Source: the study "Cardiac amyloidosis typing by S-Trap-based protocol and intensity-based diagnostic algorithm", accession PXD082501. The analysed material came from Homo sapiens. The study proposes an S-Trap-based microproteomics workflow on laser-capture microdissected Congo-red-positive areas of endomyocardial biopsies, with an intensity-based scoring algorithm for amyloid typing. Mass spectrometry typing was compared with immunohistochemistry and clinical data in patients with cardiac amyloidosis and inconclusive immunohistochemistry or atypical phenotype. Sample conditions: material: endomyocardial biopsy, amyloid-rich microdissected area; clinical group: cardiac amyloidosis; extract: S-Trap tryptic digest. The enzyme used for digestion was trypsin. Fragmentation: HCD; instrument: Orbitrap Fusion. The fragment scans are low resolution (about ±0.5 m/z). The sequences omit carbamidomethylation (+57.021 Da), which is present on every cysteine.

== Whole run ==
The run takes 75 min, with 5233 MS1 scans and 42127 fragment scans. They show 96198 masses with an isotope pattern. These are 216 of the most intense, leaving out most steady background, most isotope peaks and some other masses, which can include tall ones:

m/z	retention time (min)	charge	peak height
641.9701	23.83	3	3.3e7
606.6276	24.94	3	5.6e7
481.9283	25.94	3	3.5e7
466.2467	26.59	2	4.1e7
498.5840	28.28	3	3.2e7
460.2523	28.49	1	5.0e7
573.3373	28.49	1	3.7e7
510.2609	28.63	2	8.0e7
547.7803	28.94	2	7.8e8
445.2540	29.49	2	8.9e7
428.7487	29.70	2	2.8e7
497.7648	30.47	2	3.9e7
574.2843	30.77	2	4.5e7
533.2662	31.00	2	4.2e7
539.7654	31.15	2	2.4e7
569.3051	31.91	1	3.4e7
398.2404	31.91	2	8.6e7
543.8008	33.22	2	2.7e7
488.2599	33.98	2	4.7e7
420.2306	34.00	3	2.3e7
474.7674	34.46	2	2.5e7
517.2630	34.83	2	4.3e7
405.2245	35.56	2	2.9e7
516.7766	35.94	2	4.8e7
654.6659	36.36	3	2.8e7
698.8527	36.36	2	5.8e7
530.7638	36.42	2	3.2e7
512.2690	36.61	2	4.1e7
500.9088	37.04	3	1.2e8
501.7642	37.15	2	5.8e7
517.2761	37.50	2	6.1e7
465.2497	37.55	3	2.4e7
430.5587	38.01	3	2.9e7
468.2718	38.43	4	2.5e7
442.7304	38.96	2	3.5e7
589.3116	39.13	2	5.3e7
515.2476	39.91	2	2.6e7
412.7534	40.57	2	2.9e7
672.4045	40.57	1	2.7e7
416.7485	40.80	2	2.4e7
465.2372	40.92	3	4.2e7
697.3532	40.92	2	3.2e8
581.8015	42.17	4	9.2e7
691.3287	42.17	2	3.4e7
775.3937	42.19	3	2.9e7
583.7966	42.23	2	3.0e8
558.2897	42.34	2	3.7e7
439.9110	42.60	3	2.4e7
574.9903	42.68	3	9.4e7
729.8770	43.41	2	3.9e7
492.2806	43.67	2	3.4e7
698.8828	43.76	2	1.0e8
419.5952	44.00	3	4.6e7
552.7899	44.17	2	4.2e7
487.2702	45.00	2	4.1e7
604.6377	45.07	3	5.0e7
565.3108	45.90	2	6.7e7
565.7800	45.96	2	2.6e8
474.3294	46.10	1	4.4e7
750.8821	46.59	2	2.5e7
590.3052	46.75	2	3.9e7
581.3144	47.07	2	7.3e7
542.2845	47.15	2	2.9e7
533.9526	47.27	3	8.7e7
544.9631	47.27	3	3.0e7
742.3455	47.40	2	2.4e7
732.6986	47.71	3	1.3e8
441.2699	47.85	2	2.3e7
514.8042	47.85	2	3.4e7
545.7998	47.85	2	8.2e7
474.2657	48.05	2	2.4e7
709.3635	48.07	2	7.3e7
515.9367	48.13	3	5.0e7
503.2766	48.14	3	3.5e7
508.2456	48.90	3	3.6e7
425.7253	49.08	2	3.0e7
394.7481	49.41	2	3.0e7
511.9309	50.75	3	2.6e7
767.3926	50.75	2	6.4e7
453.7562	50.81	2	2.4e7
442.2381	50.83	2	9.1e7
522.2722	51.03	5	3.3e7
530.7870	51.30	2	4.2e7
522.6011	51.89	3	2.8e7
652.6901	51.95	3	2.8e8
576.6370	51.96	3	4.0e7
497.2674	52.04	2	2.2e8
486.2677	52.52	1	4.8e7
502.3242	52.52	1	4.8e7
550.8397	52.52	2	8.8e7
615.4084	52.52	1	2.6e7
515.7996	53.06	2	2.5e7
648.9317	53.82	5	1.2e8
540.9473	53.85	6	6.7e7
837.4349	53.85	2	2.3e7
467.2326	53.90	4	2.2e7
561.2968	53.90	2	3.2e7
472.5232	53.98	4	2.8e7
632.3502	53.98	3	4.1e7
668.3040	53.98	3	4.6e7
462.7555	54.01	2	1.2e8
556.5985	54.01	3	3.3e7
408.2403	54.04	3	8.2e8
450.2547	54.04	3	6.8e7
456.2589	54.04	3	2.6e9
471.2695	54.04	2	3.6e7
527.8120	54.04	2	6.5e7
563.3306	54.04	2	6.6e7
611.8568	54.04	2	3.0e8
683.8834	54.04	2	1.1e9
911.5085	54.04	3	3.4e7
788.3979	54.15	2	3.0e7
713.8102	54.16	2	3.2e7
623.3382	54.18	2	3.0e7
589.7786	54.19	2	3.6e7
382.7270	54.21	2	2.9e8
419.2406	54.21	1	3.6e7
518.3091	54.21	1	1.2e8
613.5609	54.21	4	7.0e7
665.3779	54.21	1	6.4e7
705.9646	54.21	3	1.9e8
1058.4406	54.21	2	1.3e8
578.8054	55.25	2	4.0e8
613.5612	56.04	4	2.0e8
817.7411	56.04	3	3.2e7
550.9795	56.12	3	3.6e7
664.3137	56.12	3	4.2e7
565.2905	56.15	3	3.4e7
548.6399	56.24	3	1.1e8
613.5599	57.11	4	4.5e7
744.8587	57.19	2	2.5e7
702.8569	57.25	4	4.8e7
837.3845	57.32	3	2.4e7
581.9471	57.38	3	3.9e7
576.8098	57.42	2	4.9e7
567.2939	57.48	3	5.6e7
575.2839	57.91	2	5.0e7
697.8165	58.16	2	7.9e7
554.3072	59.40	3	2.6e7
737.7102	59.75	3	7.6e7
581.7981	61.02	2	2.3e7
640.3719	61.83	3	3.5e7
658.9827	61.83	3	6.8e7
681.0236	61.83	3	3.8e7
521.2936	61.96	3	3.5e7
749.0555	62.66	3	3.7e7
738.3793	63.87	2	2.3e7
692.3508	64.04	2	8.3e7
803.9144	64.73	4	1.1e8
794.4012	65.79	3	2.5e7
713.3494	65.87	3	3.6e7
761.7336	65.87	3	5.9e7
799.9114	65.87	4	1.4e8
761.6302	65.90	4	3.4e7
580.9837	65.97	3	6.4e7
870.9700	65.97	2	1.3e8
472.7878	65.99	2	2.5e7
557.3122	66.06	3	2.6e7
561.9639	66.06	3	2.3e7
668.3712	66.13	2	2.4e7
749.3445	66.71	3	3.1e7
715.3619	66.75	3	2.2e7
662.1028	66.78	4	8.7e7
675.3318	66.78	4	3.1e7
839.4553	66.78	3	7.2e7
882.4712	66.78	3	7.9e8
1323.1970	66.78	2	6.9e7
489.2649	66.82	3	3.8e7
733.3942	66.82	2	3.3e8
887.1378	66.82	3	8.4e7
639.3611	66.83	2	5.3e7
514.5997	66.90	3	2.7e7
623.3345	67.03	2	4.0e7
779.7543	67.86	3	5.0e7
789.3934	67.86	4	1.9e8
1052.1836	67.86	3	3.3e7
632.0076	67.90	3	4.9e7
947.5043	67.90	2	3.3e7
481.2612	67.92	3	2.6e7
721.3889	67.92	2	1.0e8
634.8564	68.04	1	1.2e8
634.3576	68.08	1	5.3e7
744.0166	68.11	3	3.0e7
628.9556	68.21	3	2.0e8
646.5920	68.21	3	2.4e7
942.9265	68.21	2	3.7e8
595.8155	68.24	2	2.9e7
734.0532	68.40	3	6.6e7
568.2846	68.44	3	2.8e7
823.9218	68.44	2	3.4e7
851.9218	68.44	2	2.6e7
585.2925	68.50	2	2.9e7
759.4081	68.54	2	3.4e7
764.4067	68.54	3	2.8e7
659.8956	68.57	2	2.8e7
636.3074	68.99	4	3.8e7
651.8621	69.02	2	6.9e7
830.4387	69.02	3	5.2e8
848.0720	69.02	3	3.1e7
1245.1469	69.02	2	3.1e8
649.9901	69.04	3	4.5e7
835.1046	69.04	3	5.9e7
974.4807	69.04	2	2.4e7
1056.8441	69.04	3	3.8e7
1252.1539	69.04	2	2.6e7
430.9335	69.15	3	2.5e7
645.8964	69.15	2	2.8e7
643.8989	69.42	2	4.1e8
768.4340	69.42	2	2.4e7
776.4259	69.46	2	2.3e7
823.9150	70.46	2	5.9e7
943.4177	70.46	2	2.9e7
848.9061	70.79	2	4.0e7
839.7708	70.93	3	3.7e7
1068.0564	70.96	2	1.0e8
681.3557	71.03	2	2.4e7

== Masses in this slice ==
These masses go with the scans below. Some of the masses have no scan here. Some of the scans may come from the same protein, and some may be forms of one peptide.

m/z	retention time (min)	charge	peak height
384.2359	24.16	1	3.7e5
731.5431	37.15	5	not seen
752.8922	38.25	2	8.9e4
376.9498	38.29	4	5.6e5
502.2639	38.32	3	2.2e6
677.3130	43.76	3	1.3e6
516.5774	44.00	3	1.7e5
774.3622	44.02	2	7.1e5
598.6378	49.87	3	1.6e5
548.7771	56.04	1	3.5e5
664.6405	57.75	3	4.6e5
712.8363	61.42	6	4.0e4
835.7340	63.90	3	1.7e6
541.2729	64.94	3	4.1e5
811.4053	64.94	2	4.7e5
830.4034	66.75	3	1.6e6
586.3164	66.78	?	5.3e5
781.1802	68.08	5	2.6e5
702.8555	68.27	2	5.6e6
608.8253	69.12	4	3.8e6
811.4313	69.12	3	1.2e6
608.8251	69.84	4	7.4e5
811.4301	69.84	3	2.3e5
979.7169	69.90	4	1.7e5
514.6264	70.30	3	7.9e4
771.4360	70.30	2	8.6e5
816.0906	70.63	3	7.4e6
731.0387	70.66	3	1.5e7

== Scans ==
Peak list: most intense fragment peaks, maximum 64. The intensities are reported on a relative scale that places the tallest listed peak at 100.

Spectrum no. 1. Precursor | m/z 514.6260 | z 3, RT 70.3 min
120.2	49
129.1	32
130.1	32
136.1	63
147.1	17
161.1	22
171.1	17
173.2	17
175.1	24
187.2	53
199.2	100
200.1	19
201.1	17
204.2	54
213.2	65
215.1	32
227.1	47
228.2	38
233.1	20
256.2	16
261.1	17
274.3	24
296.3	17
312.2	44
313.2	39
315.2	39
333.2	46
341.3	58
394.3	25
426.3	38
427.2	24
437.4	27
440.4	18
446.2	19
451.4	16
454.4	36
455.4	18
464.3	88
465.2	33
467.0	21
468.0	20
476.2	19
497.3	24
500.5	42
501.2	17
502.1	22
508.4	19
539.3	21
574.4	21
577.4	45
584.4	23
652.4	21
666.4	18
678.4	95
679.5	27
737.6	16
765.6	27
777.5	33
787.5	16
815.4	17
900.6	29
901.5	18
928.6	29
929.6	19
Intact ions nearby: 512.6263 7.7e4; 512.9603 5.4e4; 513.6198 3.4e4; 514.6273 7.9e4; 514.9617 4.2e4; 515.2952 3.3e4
Proposed sequence: LIGGLPDVVTIMEGK, probability 99%
Ions assigned: [(129.1, "y1-18"), (147.1, "y1"), (199.2, "a2"), (204.2, "y2"), (227.1, "b2"), (256.2, "a3"), (333.2, "y3"), (341.3, "b4"), (446.2, "y4-18"), (454.4, "b5"), (464.3, "y4"), (465.2, "y4 13C"), (577.4, "y5"), (666.4, "b7"), (678.4, "y6"), (679.5, "y6 13C"), (765.6, "b8"), (777.5, "y7")]

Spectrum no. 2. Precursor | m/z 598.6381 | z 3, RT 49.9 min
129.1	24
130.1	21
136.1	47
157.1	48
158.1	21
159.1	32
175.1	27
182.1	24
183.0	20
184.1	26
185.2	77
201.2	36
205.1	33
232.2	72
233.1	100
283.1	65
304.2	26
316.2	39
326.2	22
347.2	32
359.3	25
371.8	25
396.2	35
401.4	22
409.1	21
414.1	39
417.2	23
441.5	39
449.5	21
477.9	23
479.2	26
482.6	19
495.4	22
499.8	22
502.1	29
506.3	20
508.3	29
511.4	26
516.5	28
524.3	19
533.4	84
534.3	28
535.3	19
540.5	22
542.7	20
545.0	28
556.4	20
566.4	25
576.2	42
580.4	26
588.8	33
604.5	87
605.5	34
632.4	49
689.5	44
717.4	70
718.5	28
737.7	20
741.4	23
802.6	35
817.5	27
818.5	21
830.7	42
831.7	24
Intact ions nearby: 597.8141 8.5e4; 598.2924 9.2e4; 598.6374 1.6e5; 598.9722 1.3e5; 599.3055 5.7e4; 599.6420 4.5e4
Proposed sequence: RGLNYIIM(ox)GQVGEDGR, probability 99%
Ions assigned: [(136.1, "immonium Y"), (175.1, "y1"), (232.2, "y2"), (347.2, "y3"), (441.5, "b4"), (533.4, "y5"), (534.3, "y5 13C"), (604.5, "b5"), (605.5, "b5 13C"), (632.4, "y6"), (717.4, "b6"), (718.5, "b6 13C"), (817.5, "y8"), (830.7, "b7"), (831.7, "b7 13C")]

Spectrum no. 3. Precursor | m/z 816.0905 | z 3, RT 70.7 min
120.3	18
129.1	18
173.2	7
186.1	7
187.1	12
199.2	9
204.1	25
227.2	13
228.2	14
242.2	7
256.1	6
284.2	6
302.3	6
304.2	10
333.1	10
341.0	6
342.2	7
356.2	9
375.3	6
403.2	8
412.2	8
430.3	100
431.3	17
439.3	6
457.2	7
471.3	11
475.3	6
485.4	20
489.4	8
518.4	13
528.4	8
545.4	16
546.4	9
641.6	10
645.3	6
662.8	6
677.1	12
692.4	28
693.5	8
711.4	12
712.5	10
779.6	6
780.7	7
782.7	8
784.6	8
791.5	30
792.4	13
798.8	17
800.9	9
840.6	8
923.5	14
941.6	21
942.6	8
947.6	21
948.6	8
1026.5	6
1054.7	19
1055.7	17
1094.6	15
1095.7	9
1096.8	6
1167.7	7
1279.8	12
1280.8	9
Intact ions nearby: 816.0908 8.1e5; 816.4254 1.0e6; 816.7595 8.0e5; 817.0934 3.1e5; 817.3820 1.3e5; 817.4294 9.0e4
Proposed sequence: LKGADPEETILNAFK(fo)VFDPEGK, probability 90%
Ions assigned: [(120.3, "immonium F"), (129.1, "y1-18"), (187.1, "y2-17"), (204.1, "y2"), (242.2, "b2"), (333.1, "y3"), (430.3, "y4"), (431.3, "y4 13C"), (471.3, "b9^2"), (485.4, "b5"), (545.4, "y5"), (641.6, "b12^2"), (677.1, "b13^2"), (692.4, "y6"), (791.5, "y7"), (792.4, "y7 13C"), (840.6, "b8"), (923.5, "b9-18"), (941.6, "b9"), (942.6, "b9 13C"), (947.6, "y8"), (948.6, "y8 13C"), (1054.7, "b10"), (1094.6, "y9"), (1095.7, "y9 13C"), (1167.7, "b11"), (1279.8, "y11"), (1280.8, "y11 13C")]

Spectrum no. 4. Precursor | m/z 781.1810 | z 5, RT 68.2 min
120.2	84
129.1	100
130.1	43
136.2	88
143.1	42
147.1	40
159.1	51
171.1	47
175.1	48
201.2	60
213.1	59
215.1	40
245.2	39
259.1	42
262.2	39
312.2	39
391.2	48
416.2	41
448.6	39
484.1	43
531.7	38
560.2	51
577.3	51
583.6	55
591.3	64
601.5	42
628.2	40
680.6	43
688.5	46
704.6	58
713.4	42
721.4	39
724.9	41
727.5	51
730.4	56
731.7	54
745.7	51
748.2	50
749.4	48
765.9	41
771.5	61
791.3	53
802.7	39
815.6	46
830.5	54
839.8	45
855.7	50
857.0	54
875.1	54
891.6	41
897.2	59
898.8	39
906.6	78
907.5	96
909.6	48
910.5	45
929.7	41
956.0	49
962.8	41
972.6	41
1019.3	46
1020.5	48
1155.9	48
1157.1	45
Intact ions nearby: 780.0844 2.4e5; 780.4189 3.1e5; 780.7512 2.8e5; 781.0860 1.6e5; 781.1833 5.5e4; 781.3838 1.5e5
Proposed sequence: none found

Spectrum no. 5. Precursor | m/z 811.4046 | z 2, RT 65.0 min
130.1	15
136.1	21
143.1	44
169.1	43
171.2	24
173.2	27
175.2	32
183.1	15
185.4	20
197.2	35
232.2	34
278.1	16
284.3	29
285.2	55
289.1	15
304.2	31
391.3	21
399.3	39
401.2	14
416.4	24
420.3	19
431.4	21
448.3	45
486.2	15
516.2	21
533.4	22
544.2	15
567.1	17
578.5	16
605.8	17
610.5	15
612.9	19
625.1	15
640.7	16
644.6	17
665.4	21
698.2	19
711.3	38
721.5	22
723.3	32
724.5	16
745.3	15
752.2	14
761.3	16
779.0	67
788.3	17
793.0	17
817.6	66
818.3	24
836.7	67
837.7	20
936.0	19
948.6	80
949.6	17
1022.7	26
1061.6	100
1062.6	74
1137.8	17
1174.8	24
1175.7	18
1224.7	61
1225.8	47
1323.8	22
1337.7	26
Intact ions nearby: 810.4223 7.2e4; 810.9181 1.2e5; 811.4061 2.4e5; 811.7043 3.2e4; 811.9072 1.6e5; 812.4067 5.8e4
Compared with scan 2, the neutral mass is about 172.10 Da lighter. The peaks in common include that scan's y1, y2, y5 and y8.
Proposed sequence: GLNYIIMGQVGEDGR, probability 99%
Ions assigned: [(136.1, "immonium Y"), (143.1, "a2"), (171.2, "b2"), (175.2, "y1"), (232.2, "y2"), (285.2, "b3"), (420.3, "a4"), (431.4, "b4-17"), (448.3, "b4"), (516.2, "y5-17"), (533.4, "y5"), (817.6, "y8"), (948.6, "y9"), (949.6, "y9 13C"), (1061.6, "y10"), (1062.6, "y10 13C"), (1174.8, "y11"), (1175.7, "y11 13C"), (1337.7, "y12")]

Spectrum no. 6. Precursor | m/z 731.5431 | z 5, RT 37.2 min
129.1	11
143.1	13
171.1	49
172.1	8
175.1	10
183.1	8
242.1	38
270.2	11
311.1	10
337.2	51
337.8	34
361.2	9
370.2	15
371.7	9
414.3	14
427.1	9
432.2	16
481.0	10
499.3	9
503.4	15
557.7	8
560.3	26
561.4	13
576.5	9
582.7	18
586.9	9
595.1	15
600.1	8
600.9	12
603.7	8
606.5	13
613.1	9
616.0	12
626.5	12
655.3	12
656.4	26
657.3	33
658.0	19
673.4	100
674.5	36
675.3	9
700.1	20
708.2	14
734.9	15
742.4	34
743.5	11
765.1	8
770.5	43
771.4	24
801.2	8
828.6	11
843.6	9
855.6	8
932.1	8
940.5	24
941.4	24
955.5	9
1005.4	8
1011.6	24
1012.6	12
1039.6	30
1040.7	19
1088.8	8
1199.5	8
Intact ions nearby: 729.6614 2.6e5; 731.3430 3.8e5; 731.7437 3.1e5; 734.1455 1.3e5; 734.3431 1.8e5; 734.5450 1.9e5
Proposed sequence: not identified

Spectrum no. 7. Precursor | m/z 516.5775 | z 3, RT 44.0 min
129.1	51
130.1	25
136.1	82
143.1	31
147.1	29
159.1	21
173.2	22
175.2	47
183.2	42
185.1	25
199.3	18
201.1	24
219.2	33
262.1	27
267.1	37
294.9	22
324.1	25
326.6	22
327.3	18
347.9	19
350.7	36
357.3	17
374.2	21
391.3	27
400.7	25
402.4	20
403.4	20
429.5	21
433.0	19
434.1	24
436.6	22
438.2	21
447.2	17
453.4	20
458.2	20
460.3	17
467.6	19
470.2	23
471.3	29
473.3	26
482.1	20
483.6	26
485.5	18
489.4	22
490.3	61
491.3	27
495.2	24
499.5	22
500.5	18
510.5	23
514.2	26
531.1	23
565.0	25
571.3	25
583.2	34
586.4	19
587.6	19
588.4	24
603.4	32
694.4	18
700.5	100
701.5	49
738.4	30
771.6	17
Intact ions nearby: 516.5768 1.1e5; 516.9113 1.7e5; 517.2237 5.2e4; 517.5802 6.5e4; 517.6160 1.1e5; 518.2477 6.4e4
Proposed sequence: YCGDSPPAPIVSER, probability 99%
Ions assigned: [(136.1, "immonium Y"), (175.2, "y1"), (324.1, "b2"), (374.2, "y3-17"), (391.3, "y3"), (473.3, "b9^2 or y4-17"), (483.6, "y9^2"), (490.3, "y4"), (491.3, "y4 13C"), (583.2, "b5"), (603.4, "y5"), (700.5, "y6"), (701.5, "y6 13C"), (771.6, "y7")]

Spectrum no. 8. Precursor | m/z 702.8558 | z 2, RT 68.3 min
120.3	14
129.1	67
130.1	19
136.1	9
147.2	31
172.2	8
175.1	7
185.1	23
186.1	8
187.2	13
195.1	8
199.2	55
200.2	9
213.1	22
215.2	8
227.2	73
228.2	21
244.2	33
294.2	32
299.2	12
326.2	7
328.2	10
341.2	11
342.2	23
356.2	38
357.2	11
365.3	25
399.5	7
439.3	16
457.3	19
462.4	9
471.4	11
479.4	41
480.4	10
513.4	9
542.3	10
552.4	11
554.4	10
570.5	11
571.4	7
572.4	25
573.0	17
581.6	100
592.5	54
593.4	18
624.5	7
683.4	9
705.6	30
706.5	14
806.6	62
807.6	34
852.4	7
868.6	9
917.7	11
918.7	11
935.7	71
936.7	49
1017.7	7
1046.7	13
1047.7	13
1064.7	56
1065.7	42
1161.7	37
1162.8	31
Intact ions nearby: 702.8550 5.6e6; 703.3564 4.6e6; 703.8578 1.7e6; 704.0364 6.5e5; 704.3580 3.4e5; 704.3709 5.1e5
Proposed sequence: GADPEETILNAFK, probability 99%
Ions assigned: [(120.3, "immonium F"), (129.1, "b2"), (147.2, "y1"), (244.2, "b3"), (294.2, "y2"), (341.2, "b4"), (365.3, "y3"), (462.4, "y4-17"), (479.4, "y4"), (480.4, "y4 13C"), (581.6, "y10^2"), (592.5, "y5"), (593.4, "y5 13C"), (705.6, "y6"), (706.5, "y6 13C"), (806.6, "y7"), (807.6, "y7 13C"), (935.7, "y8"), (936.7, "y8 13C"), (1046.7, "y9-18"), (1047.7, "y9-17"), (1064.7, "y9"), (1065.7, "y9 13C"), (1161.7, "y10"), (1162.8, "y10 13C")]

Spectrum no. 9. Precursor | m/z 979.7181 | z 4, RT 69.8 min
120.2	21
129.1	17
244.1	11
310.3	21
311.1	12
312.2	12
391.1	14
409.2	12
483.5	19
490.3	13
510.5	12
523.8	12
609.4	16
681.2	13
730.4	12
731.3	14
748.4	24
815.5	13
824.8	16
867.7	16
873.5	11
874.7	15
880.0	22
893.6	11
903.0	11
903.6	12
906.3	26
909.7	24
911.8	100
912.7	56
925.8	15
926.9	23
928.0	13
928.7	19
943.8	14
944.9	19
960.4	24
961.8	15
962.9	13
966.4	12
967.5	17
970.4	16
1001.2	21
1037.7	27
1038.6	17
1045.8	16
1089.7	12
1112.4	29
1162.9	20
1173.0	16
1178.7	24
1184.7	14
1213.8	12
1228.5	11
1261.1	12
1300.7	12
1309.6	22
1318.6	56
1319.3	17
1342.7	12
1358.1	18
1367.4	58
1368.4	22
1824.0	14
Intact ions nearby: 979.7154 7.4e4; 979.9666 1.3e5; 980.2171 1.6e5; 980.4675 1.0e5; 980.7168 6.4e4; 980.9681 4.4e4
Proposed sequence: EEVDQM(ox)FAAFPPDVTGNLDYK(fo)NLVHIITHGEEKD, probability 35%
Ions assigned: [(120.2, "immonium F"), (391.1, "y3"), (730.4, "b6-18"), (731.3, "b6-17"), (748.4, "b6"), (815.5, "y7"), (911.8, "y24^3"), (928.7, "y8"), (966.4, "b8"), (970.4, "y16^2"), (1037.7, "b9"), (1038.6, "b9 13C"), (1112.4, "y19^2"), (1162.9, "y20^2"), (1178.7, "y10"), (1184.7, "b10"), (1318.6, "y23^2"), (1358.1, "y24-18^2"), (1824.0, "y15")]

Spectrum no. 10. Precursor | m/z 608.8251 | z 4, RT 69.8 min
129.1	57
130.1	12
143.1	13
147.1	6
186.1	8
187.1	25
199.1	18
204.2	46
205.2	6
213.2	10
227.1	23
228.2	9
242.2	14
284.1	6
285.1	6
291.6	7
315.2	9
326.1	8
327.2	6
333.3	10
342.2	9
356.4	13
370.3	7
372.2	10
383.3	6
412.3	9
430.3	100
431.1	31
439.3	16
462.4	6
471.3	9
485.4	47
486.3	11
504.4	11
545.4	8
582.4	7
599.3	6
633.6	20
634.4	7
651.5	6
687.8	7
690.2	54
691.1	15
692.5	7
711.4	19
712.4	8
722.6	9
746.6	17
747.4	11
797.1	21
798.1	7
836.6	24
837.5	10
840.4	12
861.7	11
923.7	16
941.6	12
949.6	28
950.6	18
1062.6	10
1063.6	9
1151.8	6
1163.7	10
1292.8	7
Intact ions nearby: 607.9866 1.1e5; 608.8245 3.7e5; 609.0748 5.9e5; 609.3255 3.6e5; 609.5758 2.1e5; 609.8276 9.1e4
Against scan 3, this peptide measures about 13.98 Da lighter. The peaks in common include scan 3's b8, b9, b9^2, y2, y3, y4, y5 and y6.
Proposed sequence: LKGADPEETILNAFK(me)VFDPEGK, probability 85%
Ions assigned: [(129.1, "y1-18"), (147.1, "y1"), (187.1, "y2-17"), (204.2, "y2"), (242.2, "b2"), (315.2, "y3-18"), (333.3, "y3"), (356.4, "b7^2"), (370.3, "b4"), (412.3, "y4-18"), (430.3, "y4"), (431.1, "y4 13C"), (471.3, "b9^2"), (485.4, "b5"), (486.3, "b5 13C"), (545.4, "y5"), (582.4, "b6"), (633.6, "y11^2"), (690.2, "y12^2"), (692.5, "y6"), (711.4, "b7"), (712.4, "b7 13C"), (746.6, "y13^2"), (797.1, "y14^2"), (840.4, "b8"), (861.7, "y15^2"), (941.6, "b9"), (1062.6, "y9-18")]

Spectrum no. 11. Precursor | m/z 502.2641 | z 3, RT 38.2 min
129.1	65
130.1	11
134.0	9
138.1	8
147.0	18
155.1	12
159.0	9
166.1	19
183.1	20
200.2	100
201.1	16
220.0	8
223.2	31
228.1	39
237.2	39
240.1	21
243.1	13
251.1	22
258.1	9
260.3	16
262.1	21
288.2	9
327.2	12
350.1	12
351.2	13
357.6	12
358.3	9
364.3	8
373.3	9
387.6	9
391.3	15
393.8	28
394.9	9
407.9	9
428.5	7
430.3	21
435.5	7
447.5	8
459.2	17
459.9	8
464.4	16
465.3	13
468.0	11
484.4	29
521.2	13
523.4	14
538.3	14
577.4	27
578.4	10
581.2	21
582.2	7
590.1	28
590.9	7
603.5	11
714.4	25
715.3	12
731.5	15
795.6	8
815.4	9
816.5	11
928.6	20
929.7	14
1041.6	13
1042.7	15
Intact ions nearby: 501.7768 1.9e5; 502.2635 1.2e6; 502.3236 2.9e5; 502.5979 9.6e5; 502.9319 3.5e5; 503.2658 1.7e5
Proposed sequence: NLVHIITHGEEKD, probability 99%
Ions assigned: [(134.0, "y1"), (200.2, "a2"), (228.1, "b2"), (262.1, "y2"), (327.2, "b3"), (373.3, "y3-18"), (391.3, "y3"), (464.4, "b4"), (577.4, "y5 or b5"), (590.1, "y10^2"), (714.4, "y6"), (715.3, "y6 13C"), (815.4, "y7"), (928.6, "b8 or y8"), (1041.6, "y9")]

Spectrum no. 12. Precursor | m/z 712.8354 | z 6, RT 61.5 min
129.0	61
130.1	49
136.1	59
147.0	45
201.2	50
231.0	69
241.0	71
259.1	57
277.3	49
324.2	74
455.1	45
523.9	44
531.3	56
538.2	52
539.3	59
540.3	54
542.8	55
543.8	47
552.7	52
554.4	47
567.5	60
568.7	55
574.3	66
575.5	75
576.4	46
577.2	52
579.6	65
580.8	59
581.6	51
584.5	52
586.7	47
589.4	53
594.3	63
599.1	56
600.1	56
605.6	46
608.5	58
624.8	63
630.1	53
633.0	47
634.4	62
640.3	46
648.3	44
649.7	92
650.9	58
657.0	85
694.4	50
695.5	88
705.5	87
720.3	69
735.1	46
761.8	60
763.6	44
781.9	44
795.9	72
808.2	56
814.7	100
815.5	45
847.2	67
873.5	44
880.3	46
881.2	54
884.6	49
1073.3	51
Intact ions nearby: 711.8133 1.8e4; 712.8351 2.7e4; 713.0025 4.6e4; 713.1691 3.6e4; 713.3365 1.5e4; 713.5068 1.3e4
Proposed sequence: WHQGPQHVHHGLVDEEEEEEEITVQFGHYVASHQPR picked at isotope +1, probability 30%
Ions assigned: [(136.1, "immonium Y"), (324.2, "b2"), (554.4, "b9^2"), (695.5, "y6"), (1073.3, "b18^2")]

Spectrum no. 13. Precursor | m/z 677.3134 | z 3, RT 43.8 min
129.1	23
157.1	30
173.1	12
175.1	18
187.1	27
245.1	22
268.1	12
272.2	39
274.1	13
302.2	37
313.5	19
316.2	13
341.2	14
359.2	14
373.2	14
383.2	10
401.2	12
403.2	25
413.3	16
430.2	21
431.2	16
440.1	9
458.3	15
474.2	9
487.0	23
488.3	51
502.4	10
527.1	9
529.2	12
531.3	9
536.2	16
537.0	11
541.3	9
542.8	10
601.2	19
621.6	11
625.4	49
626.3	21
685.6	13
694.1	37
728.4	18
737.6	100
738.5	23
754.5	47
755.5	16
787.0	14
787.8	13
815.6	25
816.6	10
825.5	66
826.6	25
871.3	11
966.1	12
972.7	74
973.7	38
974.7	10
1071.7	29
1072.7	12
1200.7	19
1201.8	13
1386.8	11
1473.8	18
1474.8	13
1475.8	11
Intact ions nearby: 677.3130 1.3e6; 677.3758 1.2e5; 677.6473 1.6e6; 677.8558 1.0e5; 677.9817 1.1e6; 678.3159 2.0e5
Proposed sequence: VGDEGVSGEEVFAEHGGQAR, probability 99%
Ions assigned: [(129.1, "a2"), (157.1, "b2 or y1-18"), (175.1, "y1"), (272.2, "b3"), (313.5, "y6^2"), (383.2, "b4-18"), (401.2, "b4"), (413.3, "y4-18 or y8^2"), (458.3, "b5"), (487.0, "y9^2"), (488.3, "y5"), (536.2, "y10^2"), (601.2, "y11^2"), (625.4, "y6"), (626.3, "y6 13C"), (694.1, "y13^2"), (737.6, "y14^2"), (754.5, "y7"), (755.5, "y7 13C"), (787.0, "y15^2"), (815.6, "y16^2"), (825.5, "y8"), (826.6, "y8 13C"), (966.1, "y19^2"), (972.7, "y9"), (973.7, "y9 13C"), (1071.7, "y10"), (1072.7, "y10 13C"), (1200.7, "y11"), (1201.8, "y11 13C"), (1386.8, "y13"), (1473.8, "y14"), (1474.8, "y14 13C")]

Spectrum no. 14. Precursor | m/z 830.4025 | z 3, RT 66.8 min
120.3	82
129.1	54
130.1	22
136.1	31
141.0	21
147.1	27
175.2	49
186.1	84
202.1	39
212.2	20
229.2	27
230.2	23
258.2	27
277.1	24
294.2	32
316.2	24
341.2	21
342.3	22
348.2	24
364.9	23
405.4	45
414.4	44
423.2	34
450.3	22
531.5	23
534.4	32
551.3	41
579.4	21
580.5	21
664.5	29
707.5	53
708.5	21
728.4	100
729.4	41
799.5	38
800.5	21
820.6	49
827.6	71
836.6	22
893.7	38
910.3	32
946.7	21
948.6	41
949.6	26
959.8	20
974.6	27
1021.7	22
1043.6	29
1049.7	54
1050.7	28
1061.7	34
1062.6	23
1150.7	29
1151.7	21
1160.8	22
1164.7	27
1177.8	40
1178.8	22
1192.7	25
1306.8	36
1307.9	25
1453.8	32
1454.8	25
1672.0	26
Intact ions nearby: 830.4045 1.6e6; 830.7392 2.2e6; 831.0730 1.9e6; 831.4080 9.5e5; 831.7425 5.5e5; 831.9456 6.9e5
Proposed sequence: RAGGANSNVFSMFEQTQIQEFK, probability 99%
Ions assigned: [(120.3, "immonium F"), (129.1, "a1 or y1-18"), (147.1, "y1"), (212.2, "y3^2"), (277.1, "y2-17"), (294.2, "y2"), (342.3, "b4"), (364.9, "b8^2"), (414.4, "b9^2"), (423.2, "y3"), (531.5, "b11^2"), (551.3, "y4"), (664.5, "y5"), (728.4, "b8"), (729.4, "b8 13C"), (827.6, "b9"), (893.7, "y7"), (946.7, "a10"), (974.6, "b10"), (1021.7, "y8"), (1043.6, "b11-18"), (1061.7, "b11"), (1062.6, "b11 13C"), (1150.7, "y9"), (1151.7, "y9 13C"), (1192.7, "b12")]

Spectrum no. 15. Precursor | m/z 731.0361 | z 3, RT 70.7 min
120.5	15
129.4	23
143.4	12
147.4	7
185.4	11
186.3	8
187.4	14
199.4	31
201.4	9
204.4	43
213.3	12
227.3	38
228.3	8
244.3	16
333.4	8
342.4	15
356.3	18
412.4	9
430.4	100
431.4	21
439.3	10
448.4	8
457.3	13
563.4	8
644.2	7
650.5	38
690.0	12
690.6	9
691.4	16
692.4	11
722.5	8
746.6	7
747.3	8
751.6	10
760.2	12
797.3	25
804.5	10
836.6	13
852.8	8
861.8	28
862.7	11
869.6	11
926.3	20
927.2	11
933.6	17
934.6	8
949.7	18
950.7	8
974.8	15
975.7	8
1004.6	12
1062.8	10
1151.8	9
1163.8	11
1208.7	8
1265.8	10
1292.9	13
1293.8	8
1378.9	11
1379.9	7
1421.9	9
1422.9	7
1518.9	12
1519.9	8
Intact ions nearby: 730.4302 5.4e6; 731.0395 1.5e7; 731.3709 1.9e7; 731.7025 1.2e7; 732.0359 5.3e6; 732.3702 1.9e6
Compared with scan 10, the neutral mass is about 241.18 Da lighter. Recurring here: scan 10's y1, y2, y3, y4, y12^2, y13^2, y14^2 and y15^2. Moved by the same mass: that scan's b5 to 244.3 (b3 here).
Proposed sequence: GADPEETILNAFK(me)VFDPEGK, probability 85%
Ions assigned: [(120.5, "immonium F"), (129.4, "b2 or y1-18"), (147.4, "y1"), (187.4, "y2-17"), (204.4, "y2"), (244.3, "b3"), (333.4, "y3"), (412.4, "y4-18"), (430.4, "y4"), (431.4, "y4 13C"), (650.5, "y17^3"), (690.0, "y12^2"), (746.6, "y13^2"), (797.3, "y14^2"), (852.8, "y15-18^2"), (861.8, "y15^2"), (926.3, "y16^2"), (933.6, "y8"), (934.6, "y8 13C"), (974.8, "y17^2"), (1062.8, "y9-18"), (1151.8, "y10"), (1265.8, "y11"), (1378.9, "y12"), (1379.9, "y12 13C")]

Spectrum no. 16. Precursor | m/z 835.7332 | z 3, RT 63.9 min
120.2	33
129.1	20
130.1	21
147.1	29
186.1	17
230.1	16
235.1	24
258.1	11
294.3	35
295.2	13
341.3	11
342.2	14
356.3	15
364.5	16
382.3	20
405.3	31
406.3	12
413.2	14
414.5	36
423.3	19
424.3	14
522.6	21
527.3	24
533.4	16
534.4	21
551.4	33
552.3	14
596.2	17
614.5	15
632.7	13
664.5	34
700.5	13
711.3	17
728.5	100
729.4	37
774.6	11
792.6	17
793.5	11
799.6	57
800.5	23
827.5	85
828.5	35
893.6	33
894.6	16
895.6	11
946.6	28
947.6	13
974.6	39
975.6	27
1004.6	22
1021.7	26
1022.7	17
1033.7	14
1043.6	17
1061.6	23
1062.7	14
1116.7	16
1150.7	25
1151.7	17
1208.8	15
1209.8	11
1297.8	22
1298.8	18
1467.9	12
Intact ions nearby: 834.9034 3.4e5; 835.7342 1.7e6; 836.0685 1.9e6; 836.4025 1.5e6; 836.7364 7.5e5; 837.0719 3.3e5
Compared with scan 14, the neutral mass is about 15.99 Da heavier. The peaks in common include that scan's y1, y2, y3, y4, y5, y7, y8 and y9. Moved by the same mass: that scan's b12 to 1208.8.
Proposed sequence: RAGGANSNVFSM(ox)FEQTQIQEFK, probability 99%
Ions assigned: [(120.2, "immonium F"), (147.1, "y1"), (294.3, "y2"), (342.2, "b4"), (405.3, "y3-18 or b9-18^2"), (413.2, "b5"), (414.5, "b9^2"), (423.3, "y3"), (522.6, "b11-18^2"), (527.3, "b6"), (533.4, "y4-18"), (534.4, "y4-17"), (551.4, "y4"), (552.3, "y4 13C"), (614.5, "b7"), (664.5, "y5"), (700.5, "a8"), (711.3, "b8-17"), (728.5, "b8"), (729.4, "b8 13C"), (792.6, "y6"), (793.5, "y6 13C"), (799.6, "a9"), (827.5, "b9"), (828.5, "b9 13C"), (893.6, "y7"), (894.6, "y7 13C"), (946.6, "y15^2 or a10"), (974.6, "b10"), (975.6, "b10 13C"), (1004.6, "y8-17"), (1021.7, "y8"), (1022.7, "y8 13C"), (1043.6, "b11-18"), (1061.6, "b11"), (1062.7, "b11 13C"), (1150.7, "y9"), (1151.7, "y9 13C"), (1208.8, "b12"), (1209.8, "b12 13C"), (1297.8, "y10"), (1298.8, "y10 13C")]

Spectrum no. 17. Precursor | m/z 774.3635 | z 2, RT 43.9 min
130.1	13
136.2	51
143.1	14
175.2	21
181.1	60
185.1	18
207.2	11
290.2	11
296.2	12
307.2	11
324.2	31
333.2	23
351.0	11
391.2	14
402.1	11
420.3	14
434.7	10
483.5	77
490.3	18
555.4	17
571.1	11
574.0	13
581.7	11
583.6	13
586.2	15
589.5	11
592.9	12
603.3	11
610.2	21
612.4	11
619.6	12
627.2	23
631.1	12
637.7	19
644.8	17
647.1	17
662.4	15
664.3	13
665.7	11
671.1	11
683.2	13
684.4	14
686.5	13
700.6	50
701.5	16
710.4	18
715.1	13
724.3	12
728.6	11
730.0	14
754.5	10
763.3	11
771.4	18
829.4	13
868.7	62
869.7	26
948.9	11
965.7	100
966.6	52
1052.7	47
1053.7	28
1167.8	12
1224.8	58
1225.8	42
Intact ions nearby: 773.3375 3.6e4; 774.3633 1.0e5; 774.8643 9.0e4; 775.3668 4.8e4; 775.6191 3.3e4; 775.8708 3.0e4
Same neutral mass as scan 7, at another charge and at about the same time. The peaks in common include scan 7's b2, y1, y3, y4, y5, y6, y7 and y9^2.
Proposed sequence: YCGDSPPAPIVSER, probability 99%
Ions assigned: [(175.2, "y1"), (296.2, "a2"), (324.2, "b2"), (391.2, "y3"), (483.5, "y9^2"), (490.3, "y4"), (555.4, "a5"), (603.3, "y5"), (662.4, "b6-18"), (700.6, "y6"), (701.5, "y6 13C"), (754.5, "y7-17"), (771.4, "y7"), (868.7, "y8"), (869.7, "y8 13C"), (965.7, "y9"), (966.6, "y9 13C"), (1052.7, "y10"), (1053.7, "y10 13C"), (1167.8, "y11"), (1224.8, "y12"), (1225.8, "y12 13C")]

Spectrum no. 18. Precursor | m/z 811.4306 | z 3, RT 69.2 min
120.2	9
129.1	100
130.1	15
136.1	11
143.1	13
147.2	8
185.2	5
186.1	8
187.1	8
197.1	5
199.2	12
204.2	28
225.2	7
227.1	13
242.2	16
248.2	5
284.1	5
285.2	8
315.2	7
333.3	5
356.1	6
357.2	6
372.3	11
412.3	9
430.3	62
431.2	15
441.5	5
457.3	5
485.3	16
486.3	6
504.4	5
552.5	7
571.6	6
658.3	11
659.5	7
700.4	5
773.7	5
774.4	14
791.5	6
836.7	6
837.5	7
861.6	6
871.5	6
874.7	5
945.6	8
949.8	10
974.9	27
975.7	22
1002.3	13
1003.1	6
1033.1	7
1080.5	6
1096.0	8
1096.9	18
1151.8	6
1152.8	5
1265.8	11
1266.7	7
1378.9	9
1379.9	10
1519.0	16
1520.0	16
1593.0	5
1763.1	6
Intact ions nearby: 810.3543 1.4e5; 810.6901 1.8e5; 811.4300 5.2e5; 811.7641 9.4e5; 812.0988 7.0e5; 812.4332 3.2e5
Same neutral mass as scan 10, at another charge. Recurring here: scan 10's b2, b5, b7^2, y1, y2, y3, y4 and y15^2.
Proposed sequence: LKGADPEETILNAFK(me)VFDPEGK, probability 85%
Ions assigned: [(120.2, "immonium F"), (129.1, "y1-18"), (147.2, "y1"), (204.2, "y2"), (225.2, "b2-17"), (242.2, "b2"), (315.2, "y3-18"), (333.3, "y3"), (356.1, "b7^2"), (412.3, "y4-18"), (430.3, "y4"), (431.2, "y4 13C"), (457.3, "a5"), (485.3, "b5"), (486.3, "b5 13C"), (773.7, "y21^3"), (774.4, "y7-17"), (791.5, "y7"), (861.6, "y15^2"), (974.9, "y17^2"), (1002.3, "b18^2"), (1080.5, "y9"), (1096.0, "y20^2"), (1265.8, "y11"), (1266.7, "y11 13C"), (1378.9, "y12"), (1593.0, "y14")]

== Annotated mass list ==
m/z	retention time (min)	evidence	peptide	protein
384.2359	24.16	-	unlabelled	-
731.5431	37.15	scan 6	unlabelled	-
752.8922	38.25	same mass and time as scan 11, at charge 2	NLVHIITHGEEKD	MYL2
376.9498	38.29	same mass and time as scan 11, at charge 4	NLVHIITHGEEKD	MYL2
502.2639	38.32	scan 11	NLVHIITHGEEKD	MYL2
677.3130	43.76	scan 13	VGDEGVSGEEVFAEHGGQAR	HRC
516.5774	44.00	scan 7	YCGDSPPAPIVSER	PCOLCE2
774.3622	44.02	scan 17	YCGDSPPAPIVSER	PCOLCE2
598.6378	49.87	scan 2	RGLNYIIM(ox)GQVGEDGR	PCOLCE2
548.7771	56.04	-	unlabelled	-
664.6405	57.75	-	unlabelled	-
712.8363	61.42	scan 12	WHQGPQHVHHGLVDEEEEEEEITVQFGHYVASHQPR picked at isotope +1 (only a guess)	HRC, if the peptide is right
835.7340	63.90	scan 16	RAGGANSNVFSM(ox)FEQTQIQEFK	MYL2
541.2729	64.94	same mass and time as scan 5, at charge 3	GLNYIIMGQVGEDGR	PCOLCE2
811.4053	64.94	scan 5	GLNYIIMGQVGEDGR	PCOLCE2
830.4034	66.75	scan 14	RAGGANSNVFSMFEQTQIQEFK	MYL2
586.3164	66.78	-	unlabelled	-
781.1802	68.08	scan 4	unlabelled	-
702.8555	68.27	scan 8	GADPEETILNAFK	MYL2
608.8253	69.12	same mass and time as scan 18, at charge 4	LKGADPEETILNAFK(me)VFDPEGK	MYL2
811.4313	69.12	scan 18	LKGADPEETILNAFK(me)VFDPEGK	MYL2
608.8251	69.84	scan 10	LKGADPEETILNAFK(me)VFDPEGK	MYL2
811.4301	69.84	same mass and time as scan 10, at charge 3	LKGADPEETILNAFK(me)VFDPEGK	MYL2
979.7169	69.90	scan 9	EEVDQM(ox)FAAFPPDVTGNLDYK(fo)NLVHIITHGEEKD (only a guess)	MYL2, if the peptide is right
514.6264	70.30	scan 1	LIGGLPDVVTIMEGK	MYOM2
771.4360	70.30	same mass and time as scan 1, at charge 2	LIGGLPDVVTIMEGK	MYOM2
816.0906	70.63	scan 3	LKGADPEETILNAFK(fo)VFDPEGK	MYL2
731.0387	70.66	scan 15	GADPEETILNAFK(me)VFDPEGK	MYL2

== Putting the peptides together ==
- Scans 2, 5, 7 and 17: 3 peptides of Procollagen C-endopeptidase enhancer 2 (PCOLCE2, Q9UKZ9). These scans cover residues 230-243 and 372-387 of its 415 residues.
- Scans 3, 8, 10, 11, 14, 15, 16 and 18: 5 peptides of Myosin regulatory light chain 2, ventricular/cardiac muscle isoform (MYL2, P10916). These scans cover residues 9-30, 90-111 and 154-166 of its 166 residues. Scan 9 may belong here too.